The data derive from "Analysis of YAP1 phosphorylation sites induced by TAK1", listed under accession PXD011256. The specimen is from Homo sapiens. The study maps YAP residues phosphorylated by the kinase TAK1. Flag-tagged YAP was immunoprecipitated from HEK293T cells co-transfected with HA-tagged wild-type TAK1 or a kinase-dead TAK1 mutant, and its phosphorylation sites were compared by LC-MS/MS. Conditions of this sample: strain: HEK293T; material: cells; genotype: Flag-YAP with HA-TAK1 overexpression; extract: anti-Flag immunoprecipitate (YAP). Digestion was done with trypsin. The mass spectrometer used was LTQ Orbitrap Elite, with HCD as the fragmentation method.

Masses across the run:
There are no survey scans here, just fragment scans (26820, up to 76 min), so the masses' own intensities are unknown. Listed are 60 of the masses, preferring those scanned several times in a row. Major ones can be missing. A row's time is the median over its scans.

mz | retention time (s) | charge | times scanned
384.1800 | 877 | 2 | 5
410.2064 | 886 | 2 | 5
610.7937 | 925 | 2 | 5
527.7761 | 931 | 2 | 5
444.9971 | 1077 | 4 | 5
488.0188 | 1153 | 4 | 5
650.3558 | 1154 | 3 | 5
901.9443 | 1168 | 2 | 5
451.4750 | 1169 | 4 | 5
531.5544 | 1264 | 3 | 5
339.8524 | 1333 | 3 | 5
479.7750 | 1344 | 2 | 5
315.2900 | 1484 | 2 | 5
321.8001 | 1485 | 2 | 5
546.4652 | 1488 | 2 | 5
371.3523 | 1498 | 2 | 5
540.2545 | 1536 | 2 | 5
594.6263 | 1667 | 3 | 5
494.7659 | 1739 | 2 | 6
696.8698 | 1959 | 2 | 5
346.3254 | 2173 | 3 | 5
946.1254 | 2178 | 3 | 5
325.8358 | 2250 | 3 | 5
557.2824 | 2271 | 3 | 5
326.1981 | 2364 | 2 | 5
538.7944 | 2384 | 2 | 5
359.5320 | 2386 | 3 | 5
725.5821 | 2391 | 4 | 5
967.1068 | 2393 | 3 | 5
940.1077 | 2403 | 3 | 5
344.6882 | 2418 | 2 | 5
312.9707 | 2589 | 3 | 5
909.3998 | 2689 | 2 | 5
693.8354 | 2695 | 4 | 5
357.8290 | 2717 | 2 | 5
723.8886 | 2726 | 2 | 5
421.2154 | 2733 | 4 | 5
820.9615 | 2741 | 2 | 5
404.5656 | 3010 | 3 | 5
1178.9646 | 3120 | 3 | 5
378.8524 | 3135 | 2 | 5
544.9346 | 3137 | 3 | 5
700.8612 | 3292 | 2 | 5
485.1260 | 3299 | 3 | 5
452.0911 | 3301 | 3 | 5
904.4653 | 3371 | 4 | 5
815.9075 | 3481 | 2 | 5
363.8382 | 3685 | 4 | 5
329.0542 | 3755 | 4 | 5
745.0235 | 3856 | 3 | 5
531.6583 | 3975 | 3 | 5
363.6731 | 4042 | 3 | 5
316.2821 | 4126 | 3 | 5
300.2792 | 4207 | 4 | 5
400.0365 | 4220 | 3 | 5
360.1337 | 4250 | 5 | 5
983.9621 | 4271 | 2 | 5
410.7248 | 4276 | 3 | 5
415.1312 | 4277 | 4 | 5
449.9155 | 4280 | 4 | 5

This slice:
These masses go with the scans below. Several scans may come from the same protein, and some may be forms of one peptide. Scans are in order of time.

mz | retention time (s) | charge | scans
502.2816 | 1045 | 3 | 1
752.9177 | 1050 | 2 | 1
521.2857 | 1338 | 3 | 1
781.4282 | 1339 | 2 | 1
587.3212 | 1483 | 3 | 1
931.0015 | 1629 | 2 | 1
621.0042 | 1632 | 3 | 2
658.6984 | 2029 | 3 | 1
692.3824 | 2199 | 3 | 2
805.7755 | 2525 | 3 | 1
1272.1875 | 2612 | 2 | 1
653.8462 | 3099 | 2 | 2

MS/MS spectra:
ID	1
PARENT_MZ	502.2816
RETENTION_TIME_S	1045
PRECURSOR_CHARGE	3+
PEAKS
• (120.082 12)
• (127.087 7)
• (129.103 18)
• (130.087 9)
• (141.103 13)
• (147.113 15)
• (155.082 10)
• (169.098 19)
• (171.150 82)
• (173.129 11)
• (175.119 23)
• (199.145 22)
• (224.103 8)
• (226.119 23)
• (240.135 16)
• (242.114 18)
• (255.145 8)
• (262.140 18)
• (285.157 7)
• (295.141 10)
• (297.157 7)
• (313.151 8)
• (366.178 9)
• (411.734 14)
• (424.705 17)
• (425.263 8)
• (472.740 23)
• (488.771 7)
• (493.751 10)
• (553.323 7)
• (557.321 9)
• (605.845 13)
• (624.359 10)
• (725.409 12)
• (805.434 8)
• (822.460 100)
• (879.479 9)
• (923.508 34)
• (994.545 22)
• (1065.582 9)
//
Best candidate: VVSGPAATPTAQHLR
Probability correct: 99%
Alternative assignments: nothing close
From: Transcriptional coactivator YAP1 (YAP1, P46937)
Labelled peaks: [(127.09, "internal-GP-28"), (141.10, "internal-PA-28"), (155.08, "internal-GP"), (169.10, "internal-PA"), (171.15, "a2"), (175.12, "y1"), (199.15, "b2"), (224.10, "internal-SGP-18"), (226.12, "internal-GPA"), (240.14, "internal-PAA"), (242.11, "internal-SGP"), (297.16, "internal-GPAA"), (313.15, "internal-SGPA"), (411.73, "y7^2"), (425.26, "y3"), (488.77, "y9-18^2"), (553.32, "y4"), (624.36, "y5"), (725.41, "y6"), (805.43, "y7-17"), (822.46, "y7"), (923.51, "y8"), (994.55, "y9"), (1065.58, "y10")]

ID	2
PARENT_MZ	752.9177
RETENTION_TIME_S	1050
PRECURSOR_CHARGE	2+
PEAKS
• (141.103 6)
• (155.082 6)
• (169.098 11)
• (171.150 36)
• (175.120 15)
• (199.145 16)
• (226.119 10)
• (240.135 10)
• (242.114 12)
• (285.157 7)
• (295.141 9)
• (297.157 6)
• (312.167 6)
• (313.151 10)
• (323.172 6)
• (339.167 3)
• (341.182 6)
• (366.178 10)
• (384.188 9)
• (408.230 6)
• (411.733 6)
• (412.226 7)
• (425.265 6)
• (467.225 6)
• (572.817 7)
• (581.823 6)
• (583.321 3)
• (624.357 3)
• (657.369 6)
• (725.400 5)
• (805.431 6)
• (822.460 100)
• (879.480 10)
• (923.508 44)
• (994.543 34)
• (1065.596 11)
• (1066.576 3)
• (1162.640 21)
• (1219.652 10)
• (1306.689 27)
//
The same neutral mass as scan 1, in a different charge state and at about the same time. The peaks in common include that scan's y3, y5, y6, y7, y7^2, y8, y9 and y10.
Best candidate: VVSGPAATPTAQHLR
Probability correct: 99%
Alternative assignments: nothing close
From: Transcriptional coactivator YAP1 (YAP1, P46937)
Labelled peaks: [(141.10, "internal-PA-28"), (155.08, "internal-GP"), (169.10, "internal-PA"), (171.15, "a2"), (175.12, "y1"), (199.15, "b2"), (226.12, "internal-GPA"), (240.14, "internal-PAA"), (242.11, "internal-SGP"), (297.16, "internal-GPAA"), (313.15, "internal-SGPA"), (341.18, "internal-VSGP"), (408.23, "y3-17"), (411.73, "y7^2"), (425.27, "y3"), (572.82, "y11-18^2"), (581.82, "y11^2"), (624.36, "y5"), (725.40, "y6"), (805.43, "y7-17"), (822.46, "y7"), (923.51, "y8"), (994.54, "y9"), (1065.60, "y10"), (1162.64, "y11"), (1219.65, "y12"), (1306.69, "y13")]

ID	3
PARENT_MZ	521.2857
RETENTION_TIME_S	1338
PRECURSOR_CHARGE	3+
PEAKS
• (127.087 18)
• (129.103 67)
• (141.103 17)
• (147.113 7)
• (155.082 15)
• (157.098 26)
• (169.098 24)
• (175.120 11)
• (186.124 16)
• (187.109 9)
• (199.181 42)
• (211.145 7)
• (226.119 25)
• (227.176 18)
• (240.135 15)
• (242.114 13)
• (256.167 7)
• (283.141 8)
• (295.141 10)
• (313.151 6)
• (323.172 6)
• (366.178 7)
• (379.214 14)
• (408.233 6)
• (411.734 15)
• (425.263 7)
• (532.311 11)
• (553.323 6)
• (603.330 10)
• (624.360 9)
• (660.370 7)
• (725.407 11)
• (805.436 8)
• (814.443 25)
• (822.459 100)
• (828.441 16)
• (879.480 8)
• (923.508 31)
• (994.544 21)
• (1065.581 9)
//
Against scan 1, this peptide measures about 57.01 Da heavier. Recurring here: scan 1's y4, y5, y6, y7, y7^2, y8, y9 and y10.
Best candidate: GVVSGPAATPTAQHLR
Probability correct: 99%
Alternative assignments: nothing close
From: Transcriptional coactivator YAP1 (YAP1, P46937)
Labelled peaks: [(127.09, "internal-GP-28"), (129.10, "a2"), (141.10, "internal-PA-28"), (155.08, "internal-GP"), (157.10, "b2"), (169.10, "internal-PA"), (175.12, "y1"), (187.11, "internal-VS"), (226.12, "internal-GPA"), (240.14, "internal-PAA"), (242.11, "internal-SGP"), (256.17, "b3"), (313.15, "internal-SGPA"), (408.23, "y3-17"), (411.73, "y7^2"), (425.26, "y3"), (553.32, "y4"), (624.36, "y5"), (725.41, "y6"), (805.44, "y7-17"), (822.46, "y7"), (923.51, "y8"), (994.54, "y9"), (1065.58, "y10")]

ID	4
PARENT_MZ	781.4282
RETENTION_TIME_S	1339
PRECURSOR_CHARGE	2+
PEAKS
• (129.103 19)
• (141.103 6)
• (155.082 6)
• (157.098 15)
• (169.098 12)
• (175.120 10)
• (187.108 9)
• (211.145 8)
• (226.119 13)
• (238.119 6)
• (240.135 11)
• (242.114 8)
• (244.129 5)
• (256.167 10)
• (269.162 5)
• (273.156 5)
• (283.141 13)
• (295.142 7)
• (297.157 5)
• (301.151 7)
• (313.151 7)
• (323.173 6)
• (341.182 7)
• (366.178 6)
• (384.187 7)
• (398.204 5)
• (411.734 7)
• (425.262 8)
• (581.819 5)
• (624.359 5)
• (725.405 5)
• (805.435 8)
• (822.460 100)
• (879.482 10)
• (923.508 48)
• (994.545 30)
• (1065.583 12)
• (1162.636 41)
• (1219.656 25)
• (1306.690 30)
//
The same neutral mass as scan 3, in a different charge state and at about the same time. Recurring here: that scan's y1, y3, y5, y6, y7, y8, y9 and y10.
Best candidate: GVVSGPAATPTAQHLR
Probability correct: 99%
Alternative assignments: nothing close
From: Transcriptional coactivator YAP1 (YAP1, P46937)
Labelled peaks: [(129.10, "a2"), (141.10, "internal-PA-28"), (155.08, "internal-GP"), (157.10, "b2"), (169.10, "internal-PA"), (175.12, "y1"), (187.11, "internal-VS"), (226.12, "internal-GPA"), (240.14, "internal-PAA"), (242.11, "internal-SGP"), (244.13, "internal-VSG"), (256.17, "b3"), (283.14, "internal-TAQ-18"), (297.16, "internal-GPAA"), (301.15, "internal-TAQ"), (313.15, "internal-SGPA"), (341.18, "internal-VSGP"), (398.20, "internal-PTAQ"), (425.26, "y3"), (581.82, "y11^2"), (624.36, "y5"), (725.41, "y6"), (805.44, "y7-17"), (822.46, "y7"), (923.51, "y8"), (994.55, "y9"), (1065.58, "y10"), (1162.64, "y11"), (1219.66, "y12"), (1306.69, "y13")]

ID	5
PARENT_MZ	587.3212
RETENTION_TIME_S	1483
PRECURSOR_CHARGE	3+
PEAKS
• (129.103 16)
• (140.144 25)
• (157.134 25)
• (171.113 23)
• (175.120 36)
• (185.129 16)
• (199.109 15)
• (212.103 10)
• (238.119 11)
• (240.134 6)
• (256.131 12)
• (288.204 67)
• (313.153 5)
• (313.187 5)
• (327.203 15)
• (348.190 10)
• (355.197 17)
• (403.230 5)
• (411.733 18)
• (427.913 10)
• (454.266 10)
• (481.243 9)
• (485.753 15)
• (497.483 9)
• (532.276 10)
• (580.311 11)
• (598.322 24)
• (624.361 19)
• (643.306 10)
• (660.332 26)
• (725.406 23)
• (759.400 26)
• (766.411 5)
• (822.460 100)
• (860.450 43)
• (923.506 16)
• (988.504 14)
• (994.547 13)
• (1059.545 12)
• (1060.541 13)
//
Against scan 4, the neutral mass is about 198.10 Da heavier. The peaks in common include that scan's y1, y5, y6, y7, y8 and y9. Shifted by that mass: scan 4's b2 to 355.20 (b4 here), b3 to 454.27 (b5 here).
Best candidate: PTGVVSGPAATPTAQHLR
Probability correct: 99%
Alternative assignments: nothing close
From: Transcriptional coactivator YAP1 (YAP1, P46937)
Labelled peaks: [(171.11, "a2"), (175.12, "y1"), (199.11, "b2"), (238.12, "b3-18"), (240.13, "internal-PAA"), (256.13, "b3"), (288.20, "y2"), (313.15, "internal-SGPA"), (327.20, "a4"), (355.20, "b4"), (411.73, "y7^2"), (454.27, "b5"), (580.31, "b7-18"), (598.32, "b7"), (624.36, "y5"), (725.41, "y6"), (766.41, "b9"), (822.46, "y7"), (923.51, "y8"), (994.55, "y9")]

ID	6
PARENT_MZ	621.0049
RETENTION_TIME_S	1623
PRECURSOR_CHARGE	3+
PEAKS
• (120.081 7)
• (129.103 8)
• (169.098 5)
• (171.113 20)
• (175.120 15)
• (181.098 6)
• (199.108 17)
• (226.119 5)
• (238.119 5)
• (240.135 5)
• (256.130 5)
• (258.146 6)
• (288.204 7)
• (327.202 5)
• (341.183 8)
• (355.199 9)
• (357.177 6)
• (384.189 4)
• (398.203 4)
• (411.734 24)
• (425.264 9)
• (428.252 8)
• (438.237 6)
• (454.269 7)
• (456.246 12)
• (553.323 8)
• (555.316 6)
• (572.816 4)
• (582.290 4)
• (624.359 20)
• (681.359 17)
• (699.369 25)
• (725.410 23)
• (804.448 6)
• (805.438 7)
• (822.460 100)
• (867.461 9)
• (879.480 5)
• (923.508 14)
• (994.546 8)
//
Compared with scan 5, the neutral mass is about 101.05 Da heavier. The peaks in common include that scan's y1, y2, y5, y6, y7, y7^2, y8 and y9. Shifted by that mass: scan 5's b3 to 357.18 (b4 here), b4 to 456.25 (b5 here), b5 to 555.32 (b6 here), b7 to 699.37 (b8 here), b9 to 867.46 (b10 here).
Best candidate: TPTGVVSGPAATPTAQHLR
Probability correct: 98%
Alternative assignments: nothing close
From: Transcriptional coactivator YAP1 (YAP1, P46937)
Labelled peaks: [(169.10, "internal-PA"), (171.11, "a2"), (175.12, "y1"), (181.10, "b2-18"), (199.11, "b2"), (226.12, "internal-GPA"), (238.12, "internal-PTG-18"), (240.14, "internal-PAA"), (256.13, "internal-PTG"), (258.15, "internal-TGV"), (288.20, "y2"), (341.18, "internal-VSGP"), (355.20, "internal-PTGV"), (357.18, "b4"), (398.20, "internal-PTAQ"), (411.73, "y7^2"), (425.26, "y3"), (428.25, "a5"), (438.24, "b5-18"), (454.27, "internal-PTGVV"), (456.25, "b5"), (553.32, "y4"), (555.32, "b6"), (572.82, "y11-18^2"), (624.36, "y5"), (681.36, "b8-18"), (699.37, "b8"), (725.41, "y6"), (804.45, "y7-18"), (805.44, "y7-17"), (822.46, "y7"), (867.46, "b10"), (923.51, "y8"), (994.55, "y9")]

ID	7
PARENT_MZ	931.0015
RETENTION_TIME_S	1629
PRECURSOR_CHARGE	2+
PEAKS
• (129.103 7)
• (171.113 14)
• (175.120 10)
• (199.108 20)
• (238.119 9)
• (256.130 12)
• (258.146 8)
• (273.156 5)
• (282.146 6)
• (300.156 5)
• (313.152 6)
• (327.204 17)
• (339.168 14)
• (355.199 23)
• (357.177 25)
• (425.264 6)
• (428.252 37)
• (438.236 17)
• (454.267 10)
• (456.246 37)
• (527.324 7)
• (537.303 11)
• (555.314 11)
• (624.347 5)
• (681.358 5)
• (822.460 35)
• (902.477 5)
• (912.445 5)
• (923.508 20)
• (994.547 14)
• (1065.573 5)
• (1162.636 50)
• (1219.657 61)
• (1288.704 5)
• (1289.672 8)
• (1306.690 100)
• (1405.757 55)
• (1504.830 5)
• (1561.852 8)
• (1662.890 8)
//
The same neutral mass as scan 6, at another charge and at about the same time. Shared peaks include scan 6's b4, b5, b6, y1, y3, y7, y8 and y9.
Best candidate: TPTGVVSGPAATPTAQHLR
Probability correct: 99%
Alternative assignments: nothing close
From: Transcriptional coactivator YAP1 (YAP1, P46937)
Labelled peaks: [(171.11, "a2"), (175.12, "y1"), (199.11, "b2"), (238.12, "internal-PTG-18"), (256.13, "internal-PTG"), (258.15, "internal-TGV"), (282.15, "b3-18"), (300.16, "b3"), (313.15, "internal-SGPA"), (339.17, "b4-18"), (355.20, "internal-PTGV"), (357.18, "b4"), (425.26, "y3"), (428.25, "a5"), (438.24, "b5-18"), (454.27, "internal-PTGVV"), (456.25, "b5"), (527.32, "a6"), (537.30, "b6-18"), (555.31, "b6"), (681.36, "b8-18"), (822.46, "y7"), (923.51, "y8"), (994.55, "y9"), (1065.57, "y10"), (1162.64, "y11"), (1219.66, "y12"), (1289.67, "y13-17"), (1306.69, "y13"), (1405.76, "y14"), (1504.83, "y15"), (1561.85, "y16"), (1662.89, "y17")]

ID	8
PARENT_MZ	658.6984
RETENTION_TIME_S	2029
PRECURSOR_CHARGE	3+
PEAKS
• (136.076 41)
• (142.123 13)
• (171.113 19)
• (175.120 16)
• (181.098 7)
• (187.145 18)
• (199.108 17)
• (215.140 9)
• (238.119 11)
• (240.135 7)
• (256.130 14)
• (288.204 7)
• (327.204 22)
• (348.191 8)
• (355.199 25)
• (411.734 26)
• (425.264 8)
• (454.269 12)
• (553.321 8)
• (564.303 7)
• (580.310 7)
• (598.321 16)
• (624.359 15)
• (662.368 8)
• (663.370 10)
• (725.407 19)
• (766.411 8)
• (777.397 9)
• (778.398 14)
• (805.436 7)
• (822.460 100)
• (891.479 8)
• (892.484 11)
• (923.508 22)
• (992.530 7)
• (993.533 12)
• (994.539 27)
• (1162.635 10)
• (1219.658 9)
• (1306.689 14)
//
Compared with scan 6, this peptide measures about 113.08 Da heavier. The peaks in common include scan 6's y3, y4, y5, y6, y7, y7^2, y8 and y9.
Best candidate: LTPTGVVSGPAATPTAQHLR
Probability correct: 99%
Alternative assignments: nothing close
From: Transcriptional coactivator YAP1 (YAP1, P46937)
Labelled peaks: [(171.11, "internal-TP-28"), (175.12, "y1"), (181.10, "internal-TP-18"), (187.15, "a2"), (199.11, "internal-TP"), (215.14, "b2"), (238.12, "internal-PTG-18"), (240.14, "internal-PAA"), (256.13, "internal-PTG"), (288.20, "y2"), (355.20, "internal-PTGV"), (411.73, "y7^2"), (425.26, "y3"), (454.27, "internal-PTGVV"), (553.32, "y4"), (624.36, "y5"), (725.41, "y6"), (805.44, "y7-17"), (822.46, "y7"), (923.51, "y8"), (994.54, "y9"), (1162.64, "y11"), (1219.66, "y12"), (1306.69, "y13")]

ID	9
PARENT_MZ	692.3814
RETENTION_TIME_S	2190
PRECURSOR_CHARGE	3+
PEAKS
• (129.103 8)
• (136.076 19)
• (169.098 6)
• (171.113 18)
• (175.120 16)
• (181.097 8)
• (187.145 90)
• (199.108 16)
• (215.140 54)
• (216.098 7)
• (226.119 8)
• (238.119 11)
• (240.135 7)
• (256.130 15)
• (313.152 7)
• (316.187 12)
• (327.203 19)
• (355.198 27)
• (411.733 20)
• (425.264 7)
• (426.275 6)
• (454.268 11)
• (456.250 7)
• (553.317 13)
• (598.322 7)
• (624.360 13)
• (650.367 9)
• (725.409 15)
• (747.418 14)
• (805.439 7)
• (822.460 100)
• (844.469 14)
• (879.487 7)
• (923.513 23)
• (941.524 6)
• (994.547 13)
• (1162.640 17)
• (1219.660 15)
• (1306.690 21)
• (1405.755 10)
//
Against scan 8, this peptide measures about 101.05 Da heavier. Shared peaks include that scan's y6, y7, y7^2, y8, y9, y11, y12 and y13. Shifted by that mass: scan 8's b2 to 316.19 (b3 here).
Best candidate: TLTPTGVVSGPAATPTAQHLR
Probability correct: 99%
Alternative assignments: nothing close
From: Transcriptional coactivator YAP1 (YAP1, P46937)
Labelled peaks: [(169.10, "internal-PA"), (171.11, "internal-TP-28"), (175.12, "y1"), (181.10, "internal-TP-18"), (187.15, "a2"), (199.11, "internal-TP"), (215.14, "b2"), (226.12, "internal-GPA"), (238.12, "internal-PTG-18"), (240.14, "internal-PAA"), (256.13, "internal-PTG"), (313.15, "internal-SGPA"), (316.19, "b3"), (355.20, "internal-PTGV"), (411.73, "y7^2"), (425.26, "y3"), (454.27, "internal-PTGVV"), (553.32, "y4"), (624.36, "y5"), (725.41, "y6"), (805.44, "y7-17"), (822.46, "y7"), (923.51, "y8"), (994.55, "y9"), (1162.64, "y11"), (1219.66, "y12"), (1306.69, "y13"), (1405.76, "y14")]

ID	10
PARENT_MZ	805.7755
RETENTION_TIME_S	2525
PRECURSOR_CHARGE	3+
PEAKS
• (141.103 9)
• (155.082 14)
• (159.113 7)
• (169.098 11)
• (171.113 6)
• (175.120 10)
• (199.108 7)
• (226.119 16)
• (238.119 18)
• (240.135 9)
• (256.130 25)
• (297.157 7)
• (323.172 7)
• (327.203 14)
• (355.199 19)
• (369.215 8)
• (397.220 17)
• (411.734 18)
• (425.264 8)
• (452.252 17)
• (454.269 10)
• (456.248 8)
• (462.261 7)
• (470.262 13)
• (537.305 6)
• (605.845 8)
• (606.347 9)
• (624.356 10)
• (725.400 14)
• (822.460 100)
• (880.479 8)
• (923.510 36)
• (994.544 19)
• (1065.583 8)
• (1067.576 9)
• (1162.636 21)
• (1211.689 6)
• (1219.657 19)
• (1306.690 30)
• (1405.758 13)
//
Compared with scan 9, this peptide measures about 340.18 Da heavier. The peaks in common include scan 9's y7, y7^2, y8, y9, y11, y12, y13 and y14.
Best candidate: VSPGTLTPTGVVSGPAATPTAQHLR
Probability correct: 98%
Alternative assignments: nothing close
From: Transcriptional coactivator YAP1 (YAP1, P46937)
Labelled peaks: [(155.08, "internal-PG"), (159.11, "a2"), (169.10, "b2-18"), (171.11, "internal-TP-28"), (175.12, "y1"), (199.11, "internal-TP"), (226.12, "internal-GPA"), (238.12, "internal-PGT-18"), (240.14, "internal-PAA"), (256.13, "internal-PGT"), (297.16, "internal-GPAA"), (323.17, "b4-18"), (355.20, "internal-PTGV"), (369.22, "internal-PGTL"), (411.73, "y7^2"), (425.26, "y3"), (454.27, "internal-PTGVV"), (462.26, "y8^2"), (470.26, "internal-PGTLT"), (537.31, "b6-18"), (624.36, "y5"), (725.40, "y6"), (822.46, "y7"), (880.48, "y18^2"), (923.51, "y8"), (994.54, "y9"), (1065.58, "y10"), (1162.64, "y11"), (1219.66, "y12"), (1306.69, "y13"), (1405.76, "y14")]

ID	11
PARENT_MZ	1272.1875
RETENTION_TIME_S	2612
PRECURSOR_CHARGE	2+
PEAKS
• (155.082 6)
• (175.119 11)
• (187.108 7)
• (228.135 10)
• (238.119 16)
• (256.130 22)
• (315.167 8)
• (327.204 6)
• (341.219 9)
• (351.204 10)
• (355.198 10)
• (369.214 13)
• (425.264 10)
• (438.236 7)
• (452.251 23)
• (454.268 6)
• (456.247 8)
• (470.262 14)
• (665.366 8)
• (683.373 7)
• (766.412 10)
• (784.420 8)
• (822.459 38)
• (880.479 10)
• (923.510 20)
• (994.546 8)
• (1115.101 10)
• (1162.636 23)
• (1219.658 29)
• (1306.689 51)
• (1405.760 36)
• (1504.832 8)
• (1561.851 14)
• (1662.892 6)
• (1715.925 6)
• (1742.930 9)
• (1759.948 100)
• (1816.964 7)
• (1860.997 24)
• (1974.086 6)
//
Compared with scan 10, the neutral mass is about 128.06 Da heavier. Recurring here: that scan's y7, y8, y9, y11, y12, y13, y14 and y18^2.
Best candidate: GAVSPGTLTPTGVVSGPAATPTAQHLR
Probability correct: 99%
Alternative assignments: nothing close
From: Transcriptional coactivator YAP1 (YAP1, P46937)
Labelled peaks: [(155.08, "internal-PG"), (175.12, "y1"), (187.11, "internal-VS"), (228.14, "b3"), (238.12, "internal-PGT-18"), (256.13, "internal-PGT"), (315.17, "b4"), (355.20, "internal-AVSP"), (369.21, "internal-PGTL"), (425.26, "y3"), (438.24, "internal-PAATP"), (454.27, "internal-PTGVV"), (470.26, "internal-PGTLT"), (665.37, "b8-18"), (683.37, "b8"), (766.41, "b9-18"), (784.42, "b9"), (822.46, "y7"), (880.48, "y18^2"), (923.51, "y8"), (994.55, "y9"), (1115.10, "y23^2"), (1162.64, "y11"), (1219.66, "y12"), (1306.69, "y13"), (1405.76, "y14"), (1504.83, "y15"), (1561.85, "y16"), (1662.89, "y17"), (1742.93, "y18-17"), (1759.95, "y18"), (1861.00, "y19"), (1974.09, "y20")]

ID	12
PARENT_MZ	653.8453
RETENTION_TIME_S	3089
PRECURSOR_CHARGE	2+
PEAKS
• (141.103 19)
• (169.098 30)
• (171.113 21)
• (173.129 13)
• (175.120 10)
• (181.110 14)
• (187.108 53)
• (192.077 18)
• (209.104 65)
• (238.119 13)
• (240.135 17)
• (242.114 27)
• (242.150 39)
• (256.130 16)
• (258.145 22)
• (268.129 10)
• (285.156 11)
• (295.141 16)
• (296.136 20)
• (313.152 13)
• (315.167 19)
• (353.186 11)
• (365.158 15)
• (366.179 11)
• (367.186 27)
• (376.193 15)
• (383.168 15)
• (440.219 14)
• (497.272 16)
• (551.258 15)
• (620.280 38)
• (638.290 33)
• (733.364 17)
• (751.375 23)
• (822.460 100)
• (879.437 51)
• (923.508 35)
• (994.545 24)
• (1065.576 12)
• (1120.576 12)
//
Compared with scan 2, this peptide measures about 198.14 Da lighter. Shared peaks include scan 2's y1, y7, y8, y9 and y10.
Best candidate: SGPAATPTAQHLR
Probability correct: 85%
Alternative assignments: nothing close
From: Transcriptional coactivator YAP1 (YAP1, P46937)
Labelled peaks: [(175.12, "y1"), (240.14, "internal-PAA"), (242.11, "b3"), (285.16, "a4"), (295.14, "b4-18"), (313.15, "b4"), (366.18, "b5-18"), (822.46, "y7"), (923.51, "y8"), (994.55, "y9"), (1065.58, "y10")]

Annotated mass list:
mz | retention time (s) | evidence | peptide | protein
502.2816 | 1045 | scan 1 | VVSGPAATPTAQHLR | YAP1
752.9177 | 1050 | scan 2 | VVSGPAATPTAQHLR | YAP1
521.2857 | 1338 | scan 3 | GVVSGPAATPTAQHLR | YAP1
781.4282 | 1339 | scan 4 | GVVSGPAATPTAQHLR | YAP1
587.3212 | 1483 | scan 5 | PTGVVSGPAATPTAQHLR | YAP1
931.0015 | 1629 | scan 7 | TPTGVVSGPAATPTAQHLR | YAP1
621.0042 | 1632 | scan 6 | TPTGVVSGPAATPTAQHLR | YAP1
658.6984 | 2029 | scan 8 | LTPTGVVSGPAATPTAQHLR | YAP1
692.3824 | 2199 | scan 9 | TLTPTGVVSGPAATPTAQHLR | YAP1
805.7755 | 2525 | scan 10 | VSPGTLTPTGVVSGPAATPTAQHLR | YAP1
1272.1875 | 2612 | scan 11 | GAVSPGTLTPTGVVSGPAATPTAQHLR | YAP1
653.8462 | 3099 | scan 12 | SGPAATPTAQHLR | YAP1

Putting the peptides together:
- Scans 1, 2, 3, 4, 5, 6, 7, 8, 9, 10, 11 and 12: 9 peptides of Transcriptional coactivator YAP1 (YAP1, P46937). These scans cover residues 135-161 of its 504 residues.